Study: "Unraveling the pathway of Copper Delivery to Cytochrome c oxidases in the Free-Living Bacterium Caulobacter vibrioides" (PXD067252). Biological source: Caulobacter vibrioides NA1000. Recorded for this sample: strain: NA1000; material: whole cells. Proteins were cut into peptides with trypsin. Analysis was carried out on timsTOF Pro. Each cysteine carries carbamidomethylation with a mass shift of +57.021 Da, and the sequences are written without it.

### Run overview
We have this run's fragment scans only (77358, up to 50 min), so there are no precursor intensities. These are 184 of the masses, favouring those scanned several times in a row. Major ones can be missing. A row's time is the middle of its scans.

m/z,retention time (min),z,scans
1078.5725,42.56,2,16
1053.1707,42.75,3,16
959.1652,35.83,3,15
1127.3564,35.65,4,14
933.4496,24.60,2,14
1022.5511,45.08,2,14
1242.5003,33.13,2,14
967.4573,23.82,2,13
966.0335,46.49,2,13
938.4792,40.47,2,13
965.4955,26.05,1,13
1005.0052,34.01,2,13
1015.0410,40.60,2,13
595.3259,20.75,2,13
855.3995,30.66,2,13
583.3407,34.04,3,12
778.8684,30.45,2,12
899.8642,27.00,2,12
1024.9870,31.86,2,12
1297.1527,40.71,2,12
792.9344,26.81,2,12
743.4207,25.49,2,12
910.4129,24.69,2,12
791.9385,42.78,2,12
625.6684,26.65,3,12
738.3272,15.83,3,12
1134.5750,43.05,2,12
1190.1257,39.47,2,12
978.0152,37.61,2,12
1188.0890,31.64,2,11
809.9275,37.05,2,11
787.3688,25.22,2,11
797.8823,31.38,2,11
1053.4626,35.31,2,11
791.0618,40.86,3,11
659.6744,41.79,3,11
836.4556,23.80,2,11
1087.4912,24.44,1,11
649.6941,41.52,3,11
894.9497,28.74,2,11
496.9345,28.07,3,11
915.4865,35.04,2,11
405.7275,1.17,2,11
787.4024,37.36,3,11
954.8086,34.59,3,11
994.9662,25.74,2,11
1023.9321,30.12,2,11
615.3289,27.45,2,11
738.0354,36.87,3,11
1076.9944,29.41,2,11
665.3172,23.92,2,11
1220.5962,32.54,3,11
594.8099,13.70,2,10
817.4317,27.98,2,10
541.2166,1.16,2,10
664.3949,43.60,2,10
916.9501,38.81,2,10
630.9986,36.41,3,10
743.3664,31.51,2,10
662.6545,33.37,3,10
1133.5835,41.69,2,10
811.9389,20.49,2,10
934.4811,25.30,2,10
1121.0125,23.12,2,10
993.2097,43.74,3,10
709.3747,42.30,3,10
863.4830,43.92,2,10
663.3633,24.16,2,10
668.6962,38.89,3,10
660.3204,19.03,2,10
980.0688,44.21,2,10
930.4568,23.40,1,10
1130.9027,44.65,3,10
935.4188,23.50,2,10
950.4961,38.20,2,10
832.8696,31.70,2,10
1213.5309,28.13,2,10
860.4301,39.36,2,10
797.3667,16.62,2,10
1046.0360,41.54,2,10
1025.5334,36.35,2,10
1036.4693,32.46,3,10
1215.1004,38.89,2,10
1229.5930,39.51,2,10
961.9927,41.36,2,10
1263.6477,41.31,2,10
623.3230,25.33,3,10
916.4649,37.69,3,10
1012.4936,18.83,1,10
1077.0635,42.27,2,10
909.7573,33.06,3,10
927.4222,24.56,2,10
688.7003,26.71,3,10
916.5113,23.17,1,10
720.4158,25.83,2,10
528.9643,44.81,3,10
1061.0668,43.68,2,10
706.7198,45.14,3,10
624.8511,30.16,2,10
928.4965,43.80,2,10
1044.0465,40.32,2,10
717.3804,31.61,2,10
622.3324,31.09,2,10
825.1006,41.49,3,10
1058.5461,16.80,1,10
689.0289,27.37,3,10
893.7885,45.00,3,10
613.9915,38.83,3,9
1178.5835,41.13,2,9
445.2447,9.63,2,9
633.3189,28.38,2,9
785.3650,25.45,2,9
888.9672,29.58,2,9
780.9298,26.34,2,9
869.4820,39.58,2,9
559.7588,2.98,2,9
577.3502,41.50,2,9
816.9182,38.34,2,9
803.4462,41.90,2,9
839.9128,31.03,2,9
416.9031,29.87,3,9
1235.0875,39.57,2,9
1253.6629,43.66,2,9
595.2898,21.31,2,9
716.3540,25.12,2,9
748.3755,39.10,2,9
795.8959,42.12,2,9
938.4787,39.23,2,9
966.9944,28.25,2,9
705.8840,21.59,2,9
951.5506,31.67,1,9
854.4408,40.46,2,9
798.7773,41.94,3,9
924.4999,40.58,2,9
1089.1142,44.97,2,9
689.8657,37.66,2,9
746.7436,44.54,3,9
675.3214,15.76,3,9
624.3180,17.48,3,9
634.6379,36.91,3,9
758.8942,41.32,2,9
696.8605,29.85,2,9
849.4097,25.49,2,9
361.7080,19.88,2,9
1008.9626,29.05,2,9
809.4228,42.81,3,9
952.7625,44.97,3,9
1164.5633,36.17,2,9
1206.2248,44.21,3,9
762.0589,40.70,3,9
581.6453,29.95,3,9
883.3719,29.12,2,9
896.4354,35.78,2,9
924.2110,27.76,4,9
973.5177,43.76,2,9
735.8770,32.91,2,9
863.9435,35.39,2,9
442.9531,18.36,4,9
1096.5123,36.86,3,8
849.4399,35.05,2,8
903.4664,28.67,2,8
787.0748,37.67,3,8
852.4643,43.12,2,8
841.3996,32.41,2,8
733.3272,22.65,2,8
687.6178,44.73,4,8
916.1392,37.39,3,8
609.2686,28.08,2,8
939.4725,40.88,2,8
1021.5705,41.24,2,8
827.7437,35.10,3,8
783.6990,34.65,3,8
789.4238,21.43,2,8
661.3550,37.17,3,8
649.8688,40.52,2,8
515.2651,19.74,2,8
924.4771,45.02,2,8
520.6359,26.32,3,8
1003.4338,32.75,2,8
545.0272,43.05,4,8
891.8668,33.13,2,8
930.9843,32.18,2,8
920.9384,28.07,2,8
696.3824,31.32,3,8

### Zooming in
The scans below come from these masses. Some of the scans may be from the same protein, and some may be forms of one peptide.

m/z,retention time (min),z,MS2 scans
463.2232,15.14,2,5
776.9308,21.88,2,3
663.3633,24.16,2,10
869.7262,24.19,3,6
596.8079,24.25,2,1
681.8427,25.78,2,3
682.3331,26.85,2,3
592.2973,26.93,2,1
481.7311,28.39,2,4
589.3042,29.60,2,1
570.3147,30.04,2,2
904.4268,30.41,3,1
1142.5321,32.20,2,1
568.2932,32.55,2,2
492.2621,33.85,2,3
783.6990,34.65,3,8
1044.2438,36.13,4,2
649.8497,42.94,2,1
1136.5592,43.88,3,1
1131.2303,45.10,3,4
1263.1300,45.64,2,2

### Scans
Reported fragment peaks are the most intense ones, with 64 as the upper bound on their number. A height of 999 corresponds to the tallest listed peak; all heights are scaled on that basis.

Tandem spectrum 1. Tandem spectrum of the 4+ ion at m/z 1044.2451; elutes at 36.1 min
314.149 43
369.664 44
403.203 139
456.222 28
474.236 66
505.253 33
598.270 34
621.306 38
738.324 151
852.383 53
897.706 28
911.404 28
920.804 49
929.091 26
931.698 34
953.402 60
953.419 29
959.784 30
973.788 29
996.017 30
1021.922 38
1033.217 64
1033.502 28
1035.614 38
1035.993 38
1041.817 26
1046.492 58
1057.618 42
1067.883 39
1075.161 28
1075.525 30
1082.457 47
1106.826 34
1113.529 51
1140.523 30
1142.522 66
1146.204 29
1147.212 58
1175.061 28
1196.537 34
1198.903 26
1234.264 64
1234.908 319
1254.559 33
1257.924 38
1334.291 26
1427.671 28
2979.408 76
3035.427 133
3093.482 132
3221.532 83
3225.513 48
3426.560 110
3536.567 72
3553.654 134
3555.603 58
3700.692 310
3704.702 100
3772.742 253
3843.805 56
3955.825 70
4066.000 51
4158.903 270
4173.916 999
Leading candidate: MSLAAFQSNTGVGFREDTCARPTPGAGAQIETNPGNCYK 0.90
Peak labels: 314.149 [b3-H2O], 369.664 [y6^2+], 403.203 [b4], 456.222 [b5-H2O], 474.236 [b5], 598.270 [y10^2+], 621.306 [b6], 738.324 [y6], 852.383 [y7], 953.419 [y8], 1041.817 [y29^3+], 1082.457 [y9], 1113.529 [y31^3+], 1142.522 [y32^3+], 1146.204 [b33^3+], 1257.924 [y35^3+], 2979.408 [b29], 3221.532 [b31], 3536.567 [y33-NH3], 3553.654 [y33], 3700.692 [y34], 3704.702 [b36], 3955.825 [y37], 4173.916 [p]

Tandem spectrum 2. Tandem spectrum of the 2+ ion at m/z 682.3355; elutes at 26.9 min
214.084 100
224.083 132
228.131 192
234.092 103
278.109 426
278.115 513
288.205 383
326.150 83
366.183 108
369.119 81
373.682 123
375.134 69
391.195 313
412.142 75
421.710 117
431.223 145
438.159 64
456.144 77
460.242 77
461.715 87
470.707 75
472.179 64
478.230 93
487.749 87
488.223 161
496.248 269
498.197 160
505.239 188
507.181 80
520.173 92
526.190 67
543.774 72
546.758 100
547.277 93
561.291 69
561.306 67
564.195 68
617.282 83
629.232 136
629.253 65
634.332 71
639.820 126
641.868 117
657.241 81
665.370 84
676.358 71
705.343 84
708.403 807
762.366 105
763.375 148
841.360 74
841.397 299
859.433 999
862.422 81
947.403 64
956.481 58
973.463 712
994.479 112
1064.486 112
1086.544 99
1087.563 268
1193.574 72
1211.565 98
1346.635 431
Leading candidate: YNINPSNTGN[+0.9840]LR 0.98
Peak labels: 278.115 [b2], 288.205 [y2], 391.195 [b3], 421.710 [y8-NH3^2+], 460.242 [y4], 478.230 [y9-H2O^2+], 488.223 [b4-NH3], 505.239 [b4], 543.774 [y10^2+], 561.306 [y5], 762.366 [y7], 841.397 [y8-H2O], 859.433 [y8], 973.463 [y9], 1086.544 [y10]

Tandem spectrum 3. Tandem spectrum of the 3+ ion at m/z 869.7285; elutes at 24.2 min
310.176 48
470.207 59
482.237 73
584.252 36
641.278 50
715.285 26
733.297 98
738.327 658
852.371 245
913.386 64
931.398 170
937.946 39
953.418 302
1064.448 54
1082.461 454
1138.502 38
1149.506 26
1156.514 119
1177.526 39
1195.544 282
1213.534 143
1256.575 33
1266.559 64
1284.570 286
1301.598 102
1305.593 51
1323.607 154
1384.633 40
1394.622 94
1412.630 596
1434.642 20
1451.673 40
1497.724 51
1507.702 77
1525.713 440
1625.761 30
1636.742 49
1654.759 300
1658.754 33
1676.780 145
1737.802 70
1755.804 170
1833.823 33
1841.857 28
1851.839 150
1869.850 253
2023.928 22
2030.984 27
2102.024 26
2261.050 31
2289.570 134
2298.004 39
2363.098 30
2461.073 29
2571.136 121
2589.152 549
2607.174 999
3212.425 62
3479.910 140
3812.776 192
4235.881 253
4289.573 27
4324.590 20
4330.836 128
Against scan 1, the neutral mass is about 1566.79 Da lighter. Shared peaks include that scan's y6, y7, y8 and y9. Shifted by that mass: that scan's b29 to 1412.630 (b14 here), b31 to 1654.759 (b16 here).
Leading candidate: EDTCARPTPGAGAQIETNPGNCYK 0.99
Peak labels: 310.176 [y2], 470.207 [y3], 482.237 [int(PGAGAQ)], 584.252 [y4], 641.278 [y5], 715.285 [b6-H2O], 733.297 [b6], 738.327 [y6], 852.371 [y7], 913.386 [b8-H2O], 931.398 [b8], 937.946 [y18^2+], 953.418 [y8], 1064.448 [y9-H2O], 1082.461 [y9], 1138.502 [b11-H2O], 1149.506 [b22^2+], 1156.514 [b11], 1177.526 [y10-H2O], 1195.544 [y10], 1213.534 [b12], 1256.575 [a13], 1266.559 [b13-H2O], 1284.570 [b13], 1305.593 [y11-H2O], 1323.607 [y11], 1384.633 [a14], 1412.630 [b14], 1434.642 [y13-NH3], 1451.673 [y13], 1497.724 [a15], 1507.702 [b15-H2O], 1525.713 [b15], 1636.742 [b16-H2O], 1654.759 [b16], 1658.754 [y16-H2O], 1676.780 [y16], 1737.802 [b17-H2O], 1755.804 [b17], 1841.857 [a18], 1851.839 [b18-H2O], 1869.850 [b18], 2023.928 [b20], 2030.984 [y19], 2102.024 [y20], 2298.004 [b22], 2363.098 [y22], 2461.073 [b23], 2607.174 [p]

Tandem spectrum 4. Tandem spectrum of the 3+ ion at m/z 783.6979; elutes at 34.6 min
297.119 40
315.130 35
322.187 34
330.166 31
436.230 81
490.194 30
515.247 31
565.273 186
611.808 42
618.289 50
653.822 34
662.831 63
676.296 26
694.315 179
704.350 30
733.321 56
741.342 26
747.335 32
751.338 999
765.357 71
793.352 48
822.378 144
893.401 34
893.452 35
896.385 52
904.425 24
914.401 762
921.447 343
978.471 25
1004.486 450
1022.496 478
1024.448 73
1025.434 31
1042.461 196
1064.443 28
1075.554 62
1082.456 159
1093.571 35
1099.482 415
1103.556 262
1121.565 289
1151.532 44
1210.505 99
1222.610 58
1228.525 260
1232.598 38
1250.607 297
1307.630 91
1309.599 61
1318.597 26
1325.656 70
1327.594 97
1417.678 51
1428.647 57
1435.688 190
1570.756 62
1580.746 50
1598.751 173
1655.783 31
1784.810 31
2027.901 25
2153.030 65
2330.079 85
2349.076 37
Leading candidate: KPYNDFGVTVEGQYGEENFR 0.99
Peak labels: 297.119 [int(EGQ-H2O)], 315.130 [int(EGQ)], 322.187 [y2], 330.166 [int(TVE)], 436.230 [y3], 490.194 [int(PYND)], 565.273 [y4], 618.289 [b5], 694.315 [y5], 733.321 [y6-H2O], 751.338 [y6], 765.357 [b6], 822.378 [b7], 893.452 [a8], 896.385 [y7-H2O], 904.425 [b8-NH3], 914.401 [y7], 921.447 [b8], 1004.486 [b9-H2O], 1022.496 [b9], 1024.448 [y8-H2O], 1025.434 [y8-NH3], 1042.461 [y8], 1082.456 [y9-NH3], 1093.571 [a10], 1099.482 [y9], 1103.556 [b10-H2O], 1121.565 [b10], 1210.505 [y10-H2O], 1222.610 [a11], 1228.525 [y10], 1232.598 [b11-H2O], 1250.607 [b11], 1307.630 [b12], 1327.594 [y11], 1417.678 [b13-H2O], 1428.647 [y12], 1435.688 [b13], 1570.756 [a14], 1580.746 [b14-H2O], 1598.751 [b14], 1655.783 [b15], 1784.810 [b16], 2027.901 [b18], 2349.076 [p]

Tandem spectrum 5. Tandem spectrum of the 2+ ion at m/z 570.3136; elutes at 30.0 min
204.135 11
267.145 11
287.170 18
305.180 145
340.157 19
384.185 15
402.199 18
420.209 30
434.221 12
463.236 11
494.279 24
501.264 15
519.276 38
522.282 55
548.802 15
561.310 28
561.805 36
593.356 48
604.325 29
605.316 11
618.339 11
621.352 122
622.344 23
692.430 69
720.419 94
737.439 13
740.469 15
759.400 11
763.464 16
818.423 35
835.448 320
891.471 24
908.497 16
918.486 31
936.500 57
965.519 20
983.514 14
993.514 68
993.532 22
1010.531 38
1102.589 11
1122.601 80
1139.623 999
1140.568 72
Leading candidate: RFFAVVDTGK 0.99
Peak labels: 204.135 [y2], 287.170 [y3-H2O], 305.180 [y3], 402.199 [y4-H2O], 420.209 [y4], 434.221 [b3-NH3], 501.264 [y5-H2O], 519.276 [y5], 522.282 [b4], 561.310 [p-H2O^2+], 561.805 [p-NH3^2+], 593.356 [a5], 604.325 [b5-NH3], 618.339 [y6], 621.352 [b5], 720.419 [b6], 818.423 [b7-NH3], 835.448 [b7], 908.497 [a8], 918.486 [b8-H2O], 936.500 [b8], 965.519 [y9-H2O], 983.514 [y9], 993.514 [b9], 1139.623 [p]

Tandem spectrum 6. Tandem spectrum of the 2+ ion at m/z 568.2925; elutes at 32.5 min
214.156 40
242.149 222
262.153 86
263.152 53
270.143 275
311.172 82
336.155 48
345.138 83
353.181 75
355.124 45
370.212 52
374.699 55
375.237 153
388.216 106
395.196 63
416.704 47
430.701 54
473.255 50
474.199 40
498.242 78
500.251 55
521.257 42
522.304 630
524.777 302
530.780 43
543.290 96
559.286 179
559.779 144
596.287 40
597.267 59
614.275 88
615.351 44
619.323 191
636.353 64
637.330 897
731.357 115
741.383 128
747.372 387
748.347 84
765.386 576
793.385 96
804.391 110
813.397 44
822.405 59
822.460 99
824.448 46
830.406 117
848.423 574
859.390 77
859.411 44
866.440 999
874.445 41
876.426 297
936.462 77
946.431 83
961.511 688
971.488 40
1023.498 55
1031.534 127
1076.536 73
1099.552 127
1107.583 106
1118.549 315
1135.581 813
Leading candidate: not identified

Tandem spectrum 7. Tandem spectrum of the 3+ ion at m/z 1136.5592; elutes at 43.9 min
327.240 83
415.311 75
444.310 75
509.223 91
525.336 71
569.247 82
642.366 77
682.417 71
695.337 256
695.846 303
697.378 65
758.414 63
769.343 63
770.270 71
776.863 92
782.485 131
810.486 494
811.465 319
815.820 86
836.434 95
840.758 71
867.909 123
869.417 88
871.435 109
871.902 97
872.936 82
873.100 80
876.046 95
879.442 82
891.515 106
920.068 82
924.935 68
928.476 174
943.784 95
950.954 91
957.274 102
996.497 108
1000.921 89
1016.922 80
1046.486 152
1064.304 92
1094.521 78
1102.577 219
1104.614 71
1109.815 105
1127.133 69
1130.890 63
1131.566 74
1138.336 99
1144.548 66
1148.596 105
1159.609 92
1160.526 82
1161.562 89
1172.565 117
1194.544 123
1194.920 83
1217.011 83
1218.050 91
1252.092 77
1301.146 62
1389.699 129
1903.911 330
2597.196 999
Leading candidate: VALLQDGIPLNDSGN[+0.9840]YAIYPNQQM[+15.9949]DSELIAK 0.15 or VALLQDGIPLN[+0.9840]DSGNYAIYPNQQM[+15.9949]DSELIAK 0.10 or VALLQDGIPLNDSGNYAIYPNQQM[+15.9949]DSELIAK isolated at M+1 0.10
Peak labels under the best match: 444.310 [y4], 525.336 [b5], 642.366 [y6-H2O], 695.337 [y12^2+], 697.378 [b7], 776.863 [y13^2+], 810.486 [b8], 1130.890 [p-NH3^3+], 1161.562 [y10-NH3], 1194.544 [y21^2+]

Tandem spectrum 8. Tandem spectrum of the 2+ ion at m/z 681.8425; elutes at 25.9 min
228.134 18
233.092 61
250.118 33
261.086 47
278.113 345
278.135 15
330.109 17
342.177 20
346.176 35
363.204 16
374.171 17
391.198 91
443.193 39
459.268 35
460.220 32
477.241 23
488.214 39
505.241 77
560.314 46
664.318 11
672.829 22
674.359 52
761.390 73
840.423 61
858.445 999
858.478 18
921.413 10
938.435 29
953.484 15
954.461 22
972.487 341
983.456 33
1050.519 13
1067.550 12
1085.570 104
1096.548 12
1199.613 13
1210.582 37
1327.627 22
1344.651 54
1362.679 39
Compared with scan 2, this peptide measures about 0.99 Da lighter. The peaks in common include scan 2's b2, b3 and b4. Shifted by that mass: that scan's y4 to 459.268, y5 to 560.314, y7 to 761.390, y8 to 858.445, y9 to 972.487.
Leading candidate: YNINPSNTGNLR 0.99
Peak labels: 228.134 [int(NI)], 250.118 [a2], 261.086 [b2-NH3], 278.113 [b2], 342.177 [int(NIN)], 363.204 [a3], 374.171 [b3-NH3], 391.198 [b3], 459.268 [y4], 488.214 [b4-NH3], 505.241 [b4], 560.314 [y5], 674.359 [y6], 761.390 [y7], 858.445 [y8], 972.487 [y9], 1067.550 [y10-H2O], 1085.570 [y10], 1199.613 [y11], 1362.679 [p]

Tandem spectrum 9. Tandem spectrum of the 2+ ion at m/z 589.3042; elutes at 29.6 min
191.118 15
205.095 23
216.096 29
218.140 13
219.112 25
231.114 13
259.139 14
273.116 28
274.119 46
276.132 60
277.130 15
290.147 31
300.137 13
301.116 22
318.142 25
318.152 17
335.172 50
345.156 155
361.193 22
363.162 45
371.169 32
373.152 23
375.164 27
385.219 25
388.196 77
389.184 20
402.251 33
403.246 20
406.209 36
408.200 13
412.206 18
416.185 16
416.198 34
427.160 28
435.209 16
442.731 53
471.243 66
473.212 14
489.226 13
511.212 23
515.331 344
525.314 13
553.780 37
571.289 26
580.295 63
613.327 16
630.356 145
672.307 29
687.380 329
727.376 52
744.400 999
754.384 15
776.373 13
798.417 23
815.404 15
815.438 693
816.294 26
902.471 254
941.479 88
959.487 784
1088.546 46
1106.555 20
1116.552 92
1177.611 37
Leading candidate: AFGSAGGDINIR 0.99
Peak labels: 191.118 [a2], 205.095 [int(FG)], 216.096 [int(GSA)], 219.112 [b2], 276.132 [b3], 301.116 [int(AGGD)], 335.172 [a4], 345.156 [b4-H2O], 363.162 [b4], 385.219 [y3-NH3], 402.251 [y3], 416.198 [b5-H2O], 442.731 [y9-H2O^2+], 471.243 [y10-H2O^2+], 473.212 [b6-H2O], 515.331 [y4], 553.780 [y11^2+], 580.295 [p-H2O^2+], 613.327 [y5-NH3], 630.356 [y5], 687.380 [y6], 727.376 [y7-NH3], 744.400 [y7], 776.373 [b9], 798.417 [y8-NH3], 815.438 [y8], 902.471 [y9], 941.479 [y10-H2O], 959.487 [y10], 1088.546 [y11-H2O], 1106.555 [y11]

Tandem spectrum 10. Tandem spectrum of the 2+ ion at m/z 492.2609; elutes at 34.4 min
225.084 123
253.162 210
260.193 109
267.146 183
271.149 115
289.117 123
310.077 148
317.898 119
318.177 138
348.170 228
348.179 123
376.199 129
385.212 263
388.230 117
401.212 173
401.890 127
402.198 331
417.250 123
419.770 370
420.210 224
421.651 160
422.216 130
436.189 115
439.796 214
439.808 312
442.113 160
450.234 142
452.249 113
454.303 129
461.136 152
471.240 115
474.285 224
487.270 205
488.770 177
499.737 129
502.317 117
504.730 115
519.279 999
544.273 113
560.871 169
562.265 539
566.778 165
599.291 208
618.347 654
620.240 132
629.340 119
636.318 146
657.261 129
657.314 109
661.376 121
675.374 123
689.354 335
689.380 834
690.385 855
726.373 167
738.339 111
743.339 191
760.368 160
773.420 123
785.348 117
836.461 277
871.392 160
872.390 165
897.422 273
Against scan 5, this peptide measures about 156.11 Da lighter. The peaks in common include that scan's y4, y5 and y6.
Leading candidate: FFAVVDTGK 0.99
Peak labels: 267.146 [a2], 348.170 [b3-H2O], 385.212 [int(AVVD)], 402.198 [y4-H2O], 417.250 [int(FAVV)], 420.210 [y4], 519.279 [y5], 618.347 [y6], 689.380 [y7], 836.461 [y8]

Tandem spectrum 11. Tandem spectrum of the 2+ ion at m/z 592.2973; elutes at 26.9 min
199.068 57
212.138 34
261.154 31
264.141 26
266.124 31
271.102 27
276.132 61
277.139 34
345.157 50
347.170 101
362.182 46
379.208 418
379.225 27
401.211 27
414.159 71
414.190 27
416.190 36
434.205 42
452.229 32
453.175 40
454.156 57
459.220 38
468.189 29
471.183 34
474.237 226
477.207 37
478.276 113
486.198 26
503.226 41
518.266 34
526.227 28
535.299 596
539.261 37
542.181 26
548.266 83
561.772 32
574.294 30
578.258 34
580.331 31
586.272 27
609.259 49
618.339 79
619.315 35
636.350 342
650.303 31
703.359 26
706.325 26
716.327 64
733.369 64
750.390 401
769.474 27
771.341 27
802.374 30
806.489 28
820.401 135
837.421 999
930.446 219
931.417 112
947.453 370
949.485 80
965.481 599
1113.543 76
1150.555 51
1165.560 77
Leading candidate: AFQSNTGVGFR 0.99
Peak labels: 276.132 [int(FQ)], 347.170 [b3], 362.182 [y3-NH3], 379.208 [y3], 416.190 [b4-H2O], 434.205 [b4], 474.237 [y9-H2O^2+], 477.207 [int(FQSN)], 478.276 [y4], 518.266 [y5-NH3], 535.299 [y5], 548.266 [y10-NH3^2+], 618.339 [y6-H2O], 619.315 [y6-NH3], 636.350 [y6], 706.325 [b7], 733.369 [y7-NH3], 750.390 [y7], 820.401 [y8-NH3], 837.421 [y8], 965.481 [y9]

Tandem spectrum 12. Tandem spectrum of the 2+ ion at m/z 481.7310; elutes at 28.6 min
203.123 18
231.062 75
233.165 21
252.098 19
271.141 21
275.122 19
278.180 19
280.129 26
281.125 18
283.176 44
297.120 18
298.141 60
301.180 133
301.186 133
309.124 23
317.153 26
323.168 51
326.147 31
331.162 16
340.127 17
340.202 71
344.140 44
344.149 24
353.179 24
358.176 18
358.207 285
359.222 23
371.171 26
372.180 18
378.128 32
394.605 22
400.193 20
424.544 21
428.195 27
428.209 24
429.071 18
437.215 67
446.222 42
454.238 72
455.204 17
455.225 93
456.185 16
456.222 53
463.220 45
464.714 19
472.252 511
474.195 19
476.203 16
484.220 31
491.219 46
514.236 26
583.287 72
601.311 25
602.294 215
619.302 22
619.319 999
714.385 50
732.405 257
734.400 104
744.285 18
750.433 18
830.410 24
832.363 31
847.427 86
Leading candidate: N[+0.9840]DIFNGPGK 0.99
Peak labels: 231.062 [b2], 283.176 [y3-H2O], 301.186 [y3], 326.147 [int(NGPG)], 344.149 [b3], 358.207 [y4], 455.225 [y5-NH3], 463.220 [a4], 472.252 [y5], 474.195 [b4-NH3], 491.219 [b4], 602.294 [y6-NH3], 619.319 [y6], 732.405 [y7], 830.410 [y8-NH3], 847.427 [y8]

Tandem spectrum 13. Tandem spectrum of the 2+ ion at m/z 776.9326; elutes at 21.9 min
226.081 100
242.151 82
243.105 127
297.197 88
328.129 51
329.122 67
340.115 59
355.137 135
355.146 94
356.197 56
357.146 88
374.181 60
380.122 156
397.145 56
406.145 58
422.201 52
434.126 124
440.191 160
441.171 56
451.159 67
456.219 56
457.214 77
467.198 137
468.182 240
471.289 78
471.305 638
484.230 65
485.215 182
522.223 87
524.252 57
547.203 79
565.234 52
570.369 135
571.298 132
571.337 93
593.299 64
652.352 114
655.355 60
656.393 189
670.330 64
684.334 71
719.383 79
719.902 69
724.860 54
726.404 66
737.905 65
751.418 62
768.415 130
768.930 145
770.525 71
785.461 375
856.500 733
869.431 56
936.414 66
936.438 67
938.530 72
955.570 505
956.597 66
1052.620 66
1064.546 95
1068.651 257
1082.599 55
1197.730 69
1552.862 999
Leading candidate: NQNGAIVAQSVPKAR 0.99
Peak labels: 226.081 [b2-NH3], 242.151 [int(GAI)], 243.105 [b2], 357.146 [b3], 397.145 [b4-NH3], 457.214 [a5], 467.198 [b5-H2O], 468.182 [b5-NH3], 471.305 [y4], 485.215 [b5], 570.369 [y5], 719.902 [y14^2+], 768.415 [p-NH3^2+], 785.461 [y7], 856.500 [y8], 938.530 [y9-NH3], 955.570 [y9], 1064.546 [b11-H2O], 1068.651 [y10], 1552.862 [p]

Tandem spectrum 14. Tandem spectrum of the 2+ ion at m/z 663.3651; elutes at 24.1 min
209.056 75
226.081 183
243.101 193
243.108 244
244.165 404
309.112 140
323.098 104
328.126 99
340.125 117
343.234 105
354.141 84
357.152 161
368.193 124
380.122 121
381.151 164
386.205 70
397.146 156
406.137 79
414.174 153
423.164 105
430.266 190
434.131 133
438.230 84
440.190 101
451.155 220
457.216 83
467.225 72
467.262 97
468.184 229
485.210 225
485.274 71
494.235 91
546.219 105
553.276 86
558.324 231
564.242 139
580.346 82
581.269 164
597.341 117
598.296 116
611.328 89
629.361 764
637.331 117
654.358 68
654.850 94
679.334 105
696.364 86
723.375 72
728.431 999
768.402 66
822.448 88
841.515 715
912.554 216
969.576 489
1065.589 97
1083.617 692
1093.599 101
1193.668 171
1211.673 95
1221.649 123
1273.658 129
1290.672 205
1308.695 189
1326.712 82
Against scan 13, the neutral mass is about 227.13 Da lighter. Shared peaks include that scan's b2, b3 and b5. Moved by the same mass: scan 13's y4 to 244.165 (y2 here), y5 to 343.234 (y3 here), y7 to 558.324 (y5 here), y8 to 629.361 (y6 here), y9 to 728.431 (y7 here).
Leading candidate: NQNGAIVAQSVPK 0.99
Peak labels: 226.081 [b2-NH3], 243.108 [b2], 244.165 [y2], 340.125 [b3-NH3], 343.234 [y3], 357.152 [b3], 386.205 [int(VAQS)], 397.146 [b4-NH3], 414.174 [b4], 430.266 [y4], 457.216 [a5], 468.184 [b5-NH3], 485.210 [b5], 558.324 [y5], 581.269 [b6-NH3], 597.341 [y12-H2O^2+], 598.296 [b6], 629.361 [y6], 654.358 [p-H2O^2+], 654.850 [p-NH3^2+], 728.431 [y7], 768.402 [b8], 841.515 [y8], 912.554 [y9], 969.576 [y10], 1083.617 [y11], 1193.668 [y12-H2O], 1211.673 [y12]

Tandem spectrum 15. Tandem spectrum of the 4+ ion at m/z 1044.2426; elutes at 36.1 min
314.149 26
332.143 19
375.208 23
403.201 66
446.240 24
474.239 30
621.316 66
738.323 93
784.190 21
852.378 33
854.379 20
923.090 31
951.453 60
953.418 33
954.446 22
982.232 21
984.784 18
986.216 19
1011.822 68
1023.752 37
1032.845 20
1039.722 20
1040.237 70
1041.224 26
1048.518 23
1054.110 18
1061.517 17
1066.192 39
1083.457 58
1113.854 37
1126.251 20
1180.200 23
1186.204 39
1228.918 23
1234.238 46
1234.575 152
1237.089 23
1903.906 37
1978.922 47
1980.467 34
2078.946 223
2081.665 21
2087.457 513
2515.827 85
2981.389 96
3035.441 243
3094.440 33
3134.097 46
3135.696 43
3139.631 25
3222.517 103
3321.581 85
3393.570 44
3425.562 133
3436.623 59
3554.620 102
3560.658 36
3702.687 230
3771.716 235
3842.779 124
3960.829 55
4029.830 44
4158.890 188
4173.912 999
The same precursor as scan 1 and at about the same time. Recurring here: scan 1's b4, b5, b6, y6, y7 and y8.
Leading candidate: MSLAAFQSNTGVGFREDTCARPTPGAGAQIETNPGNCYK 0.60
Peak labels: 314.149 [b3-H2O], 375.208 [a4], 403.201 [b4], 474.239 [b5], 621.316 [b6], 738.323 [y6], 852.378 [y7], 953.418 [y8], 1039.722 [p-H2O^4+], 1234.238 [y34^3+], 1234.575 [y34^3+ M+1], 2087.457 [p^2+], 3425.562 [y32], 3436.623 [b33], 3771.716 [y35], 3842.779 [y36], 4173.912 [p]

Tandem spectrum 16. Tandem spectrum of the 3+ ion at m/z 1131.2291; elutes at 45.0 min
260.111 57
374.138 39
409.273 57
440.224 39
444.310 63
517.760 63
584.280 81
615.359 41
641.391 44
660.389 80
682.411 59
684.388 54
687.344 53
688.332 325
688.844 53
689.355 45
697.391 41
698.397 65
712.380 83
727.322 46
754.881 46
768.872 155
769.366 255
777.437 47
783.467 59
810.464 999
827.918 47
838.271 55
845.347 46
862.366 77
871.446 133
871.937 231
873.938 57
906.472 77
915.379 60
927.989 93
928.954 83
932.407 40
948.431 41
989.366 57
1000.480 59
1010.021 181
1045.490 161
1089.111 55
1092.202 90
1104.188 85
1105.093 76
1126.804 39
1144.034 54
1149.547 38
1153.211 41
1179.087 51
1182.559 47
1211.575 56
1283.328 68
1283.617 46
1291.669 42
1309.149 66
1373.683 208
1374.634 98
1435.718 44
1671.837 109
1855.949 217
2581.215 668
Leading candidate: VALLQDGIPLNDSGNYAIYPNQQMDSELIAK isolated at M+1 0.55 or VALLQDGIPLN[+0.9840]DSGNYAIYPNQQMDSELIAK 0.20 or VALLQDGIPLNDSGN[+0.9840]YAIYPNQQMDSELIAK 0.15
Peak labels under the best match: 444.310 [y4], 517.760 [y9^2+], 660.389 [y6], 687.344 [y12^2+], 697.391 [b7], 698.397 [b7 M+1], 768.872 [y13^2+], 810.464 [b8], 906.472 [y8], 1373.683 [y12], 2581.215 [y23]

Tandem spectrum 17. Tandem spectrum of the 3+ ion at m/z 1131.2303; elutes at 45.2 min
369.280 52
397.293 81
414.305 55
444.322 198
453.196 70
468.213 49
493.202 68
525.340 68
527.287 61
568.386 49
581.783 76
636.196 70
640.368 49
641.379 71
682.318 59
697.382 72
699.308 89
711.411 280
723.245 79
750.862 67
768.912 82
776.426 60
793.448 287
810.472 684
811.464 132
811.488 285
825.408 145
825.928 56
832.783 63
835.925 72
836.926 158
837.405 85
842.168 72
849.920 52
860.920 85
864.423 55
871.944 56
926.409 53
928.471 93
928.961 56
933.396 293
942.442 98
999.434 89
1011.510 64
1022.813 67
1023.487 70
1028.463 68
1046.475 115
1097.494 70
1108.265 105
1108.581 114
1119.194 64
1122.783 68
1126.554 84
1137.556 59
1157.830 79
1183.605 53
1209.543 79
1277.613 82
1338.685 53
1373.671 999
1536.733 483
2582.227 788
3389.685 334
Leading candidate: VALLQDGIPLNDSGN[+0.9840]YAIYPNQQMDSELIAK 0.40 or VALLQDGIPLN[+0.9840]DSGNYAIYPNQQMDSELIAK 0.40
Peak labels under the best match: 444.322 [y4], 525.340 [b5], 581.783 [y10^2+], 640.368 [b6], 697.382 [b7], 793.448 [b8-NH3], 810.472 [b8], 825.408 [y14^2+], 860.920 [y15^2+], 1373.671 [y12], 1536.733 [y13], 2582.227 [y23]

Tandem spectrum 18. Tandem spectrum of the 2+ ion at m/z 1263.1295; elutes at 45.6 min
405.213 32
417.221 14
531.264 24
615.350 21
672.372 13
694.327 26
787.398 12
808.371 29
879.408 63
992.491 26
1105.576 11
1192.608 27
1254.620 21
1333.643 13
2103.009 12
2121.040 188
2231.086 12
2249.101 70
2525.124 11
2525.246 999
Leading candidate: IYQPIGDNGDFISLIANYNQNR 0.99
Peak labels: 405.213 [b3], 417.221 [y3], 531.264 [y4], 615.350 [b5], 672.372 [b6], 694.327 [y5], 787.398 [b7], 808.371 [y6], 879.408 [y7], 992.491 [y8], 1105.576 [y9], 1192.608 [y10], 1254.620 [p-NH3^2+], 1333.643 [b12], 2121.040 [y19], 2231.086 [y20-H2O], 2249.101 [y20], 2525.246 [p]

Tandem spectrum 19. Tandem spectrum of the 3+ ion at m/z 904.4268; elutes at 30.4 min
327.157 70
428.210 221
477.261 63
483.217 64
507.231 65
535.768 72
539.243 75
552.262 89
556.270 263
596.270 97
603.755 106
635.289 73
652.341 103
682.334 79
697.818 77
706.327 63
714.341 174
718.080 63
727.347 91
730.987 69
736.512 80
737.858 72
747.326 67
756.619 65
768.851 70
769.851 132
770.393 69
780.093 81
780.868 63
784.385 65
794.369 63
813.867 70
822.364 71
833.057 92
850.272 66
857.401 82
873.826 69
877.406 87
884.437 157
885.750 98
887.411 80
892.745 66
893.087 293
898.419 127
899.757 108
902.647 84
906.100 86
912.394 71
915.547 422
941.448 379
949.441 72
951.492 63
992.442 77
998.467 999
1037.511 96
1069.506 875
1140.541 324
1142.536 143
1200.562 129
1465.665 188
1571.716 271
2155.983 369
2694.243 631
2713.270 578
Leading candidate: VDVNQGTTDVDSPTAAAAGGTMNYVTR 0.90
Peak labels: 428.210 [b4], 539.243 [b5-NH3], 556.270 [b5], 596.270 [b6-NH3], 652.341 [y5], 714.341 [b7], 784.385 [y16^2+], 833.057 [y25^3+], 884.437 [y7], 898.419 [p-H2O^3+], 912.394 [b9-H2O], 941.448 [y8], 998.467 [y9], 1069.506 [y10], 1140.541 [y11], 1142.536 [y23^2+], 1571.716 [b16], 2155.983 [y22]

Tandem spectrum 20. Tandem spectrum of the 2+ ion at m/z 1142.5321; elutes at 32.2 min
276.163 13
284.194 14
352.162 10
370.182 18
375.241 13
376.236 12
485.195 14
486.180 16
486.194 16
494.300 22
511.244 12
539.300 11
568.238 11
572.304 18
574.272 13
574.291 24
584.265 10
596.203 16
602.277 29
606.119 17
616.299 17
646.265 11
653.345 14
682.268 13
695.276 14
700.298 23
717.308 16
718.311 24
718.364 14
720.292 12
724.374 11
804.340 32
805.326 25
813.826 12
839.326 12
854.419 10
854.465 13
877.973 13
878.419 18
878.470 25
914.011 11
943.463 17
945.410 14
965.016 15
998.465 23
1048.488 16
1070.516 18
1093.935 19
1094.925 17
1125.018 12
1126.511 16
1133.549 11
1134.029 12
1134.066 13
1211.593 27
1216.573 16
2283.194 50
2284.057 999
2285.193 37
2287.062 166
Leading candidate: QGTTDVDSPTAAAAGGTMNYVTR 0.90
Peak labels: 276.163 [y2], 375.241 [y3], 485.195 [b5-H2O], 486.180 [b5-NH3], 584.265 [b6-H2O], 602.277 [b6], 717.308 [b7], 804.340 [b8], 998.465 [y9], 1126.511 [b12-H2O], 1134.029 [p-NH3^2+], 1211.593 [y12], 2284.057 [p]

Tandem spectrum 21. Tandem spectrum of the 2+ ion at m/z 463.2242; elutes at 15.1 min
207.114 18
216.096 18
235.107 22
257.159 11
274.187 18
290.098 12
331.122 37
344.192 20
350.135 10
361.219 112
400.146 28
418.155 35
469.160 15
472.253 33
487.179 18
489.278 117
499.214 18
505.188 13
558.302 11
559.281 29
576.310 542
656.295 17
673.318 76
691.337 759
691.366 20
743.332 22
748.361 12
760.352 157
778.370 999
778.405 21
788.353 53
Leading candidate: FSDSQSVR 0.99
Peak labels: 207.114 [a2], 216.096 [int(SQ)], 235.107 [b2], 257.159 [y2-NH3], 274.187 [y2], 290.098 [int(SDS)], 344.192 [y3-NH3], 350.135 [b3], 361.219 [y3], 418.155 [int(SDSQ)], 472.253 [y4-NH3], 489.278 [y4], 558.302 [y5-H2O], 559.281 [y5-NH3], 576.310 [y5], 691.337 [y6], 760.352 [y7-H2O], 778.370 [y7]

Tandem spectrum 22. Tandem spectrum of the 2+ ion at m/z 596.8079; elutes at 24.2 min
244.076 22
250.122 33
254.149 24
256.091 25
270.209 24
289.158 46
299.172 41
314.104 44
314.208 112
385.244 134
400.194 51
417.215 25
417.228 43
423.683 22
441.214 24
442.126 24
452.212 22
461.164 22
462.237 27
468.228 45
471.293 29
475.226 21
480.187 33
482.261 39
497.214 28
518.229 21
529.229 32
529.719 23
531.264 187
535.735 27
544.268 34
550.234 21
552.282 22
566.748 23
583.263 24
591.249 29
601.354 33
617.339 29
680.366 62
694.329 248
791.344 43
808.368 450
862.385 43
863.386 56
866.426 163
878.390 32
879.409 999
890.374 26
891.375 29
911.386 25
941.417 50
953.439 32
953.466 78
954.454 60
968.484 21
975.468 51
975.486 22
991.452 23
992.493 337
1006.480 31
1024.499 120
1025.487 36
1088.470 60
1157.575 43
Compared with scan 18, this peptide measures about 1332.64 Da lighter. The peaks in common include scan 18's y4, y5, y6, y7 and y8.
Leading candidate: SLIANYNQNR 0.99
Peak labels: 299.172 [int(IAN)], 314.208 [b3], 385.244 [b4], 400.194 [y3-NH3], 462.237 [int(IANY)], 482.261 [b5-NH3], 531.264 [y4], 694.329 [y5], 791.344 [y6-NH3], 808.368 [y6], 862.385 [y7-NH3], 879.409 [y7], 975.468 [y8-NH3], 992.493 [y8]

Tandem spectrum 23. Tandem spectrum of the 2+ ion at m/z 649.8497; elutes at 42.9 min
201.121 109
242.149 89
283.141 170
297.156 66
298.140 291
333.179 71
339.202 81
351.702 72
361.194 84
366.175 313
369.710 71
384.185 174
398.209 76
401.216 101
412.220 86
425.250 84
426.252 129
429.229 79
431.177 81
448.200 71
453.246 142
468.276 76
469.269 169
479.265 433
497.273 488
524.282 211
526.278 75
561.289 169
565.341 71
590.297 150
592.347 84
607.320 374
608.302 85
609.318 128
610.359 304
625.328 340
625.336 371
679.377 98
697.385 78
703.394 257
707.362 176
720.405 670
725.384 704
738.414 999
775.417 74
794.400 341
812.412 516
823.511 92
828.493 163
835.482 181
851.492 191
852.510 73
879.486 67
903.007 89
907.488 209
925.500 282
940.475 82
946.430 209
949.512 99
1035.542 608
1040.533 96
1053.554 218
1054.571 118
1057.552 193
Leading candidate: QIPGQTILDSLN 0.99
Peak labels: 242.149 [b2], 283.141 [int(PGQ)], 333.179 [y3], 339.202 [b3], 384.185 [int(PGQT)], 431.177 [y4-NH3], 448.200 [y4], 497.273 [int(PGQTI)], 524.282 [b5], 561.289 [y5], 607.320 [b6-H2O], 608.302 [b6-NH3], 610.359 [int(PGQTIL)], 625.328 [b6], 720.405 [b7-H2O], 738.414 [b7], 775.417 [y7], 851.492 [b8], 1035.542 [b10-H2O], 1040.533 [y10-NH3], 1053.554 [b10], 1057.552 [y10]

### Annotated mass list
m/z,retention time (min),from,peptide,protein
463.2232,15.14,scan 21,FSDSQSVR,TonB-dependent receptor (A0A0H3C4Q2)
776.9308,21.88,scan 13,NQNGAIVAQSVPKAR,TonB-dependent receptor (A0A0H3C4Q2)
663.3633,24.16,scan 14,NQNGAIVAQSVPK,TonB-dependent receptor (A0A0H3C4Q2)
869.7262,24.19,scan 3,EDTCARPTPGAGAQIETNPGNCYK,TonB-dependent receptor (A0A0H3C4Q2)
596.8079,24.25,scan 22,SLIANYNQNR,TonB-dependent receptor (A0A0H3C4Q2)
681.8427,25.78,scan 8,YNINPSNTGNLR,TonB-dependent receptor (A0A0H3C4Q2)
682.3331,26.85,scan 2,YNINPSNTGN[+0.9840]LR,TonB-dependent receptor (A0A0H3C4Q2)
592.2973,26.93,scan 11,AFQSNTGVGFR,TonB-dependent receptor (A0A0H3C4Q2)
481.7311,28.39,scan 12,N[+0.9840]DIFNGPGK,TonB-dependent receptor (A0A0H3C4Q2)
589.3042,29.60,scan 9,AFGSAGGDINIR,TonB-dependent receptor (A0A0H3C4Q2)
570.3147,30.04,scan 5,RFFAVVDTGK,TonB-dependent receptor (A0A0H3C4Q2)
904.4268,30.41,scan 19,VDVNQGTTDVDSPTAAAAGGTMNYVTR,TonB-dependent receptor (A0A0H3C4Q2)
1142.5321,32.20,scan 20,QGTTDVDSPTAAAAGGTMNYVTR,TonB-dependent receptor (A0A0H3C4Q2)
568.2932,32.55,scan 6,unknown,-
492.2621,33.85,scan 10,FFAVVDTGK,TonB-dependent receptor (A0A0H3C4Q2)
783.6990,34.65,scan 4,KPYNDFGVTVEGQYGEENFR,TonB-dependent receptor (A0A0H3C4Q2)
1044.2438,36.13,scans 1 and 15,MSLAAFQSNTGVGFREDTCARPTPGAGAQIETNPGNCYK,TonB-dependent receptor (A0A0H3C4Q2)
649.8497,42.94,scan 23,QIPGQTILDSLN,TonB-dependent receptor (A0A0H3C4Q2)
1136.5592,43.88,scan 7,VALLQDGIPLNDSGN[+0.9840]YAIYPNQQM[+15.9949]DSELIAK (only a guess),"TonB-dependent receptor (A0A0H3C4Q2), if the peptide is right"
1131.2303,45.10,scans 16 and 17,VALLQDGIPLNDSGNYAIYPNQQMDSELIAK isolated at M+1 (modification uncertain),TonB-dependent receptor (A0A0H3C4Q2)
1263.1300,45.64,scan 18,IYQPIGDNGDFISLIANYNQNR,TonB-dependent receptor (A0A0H3C4Q2)

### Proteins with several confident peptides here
- Scans 1, 2, 3, 4, 5, 8, 9, 10, 11, 12, 13, 14, 16, 18, 19, 20, 21, 22 and 23: 18 peptides of TonB-dependent receptor (CCNA_00210, A0A0H3C4Q2). These scans cover residues 45-59, 70-81, 93-104, 111-198, 215-223, 233-254, 261-311 and 399-406 of its 803 residues. Scans 7, 15 and 17 may belong here too.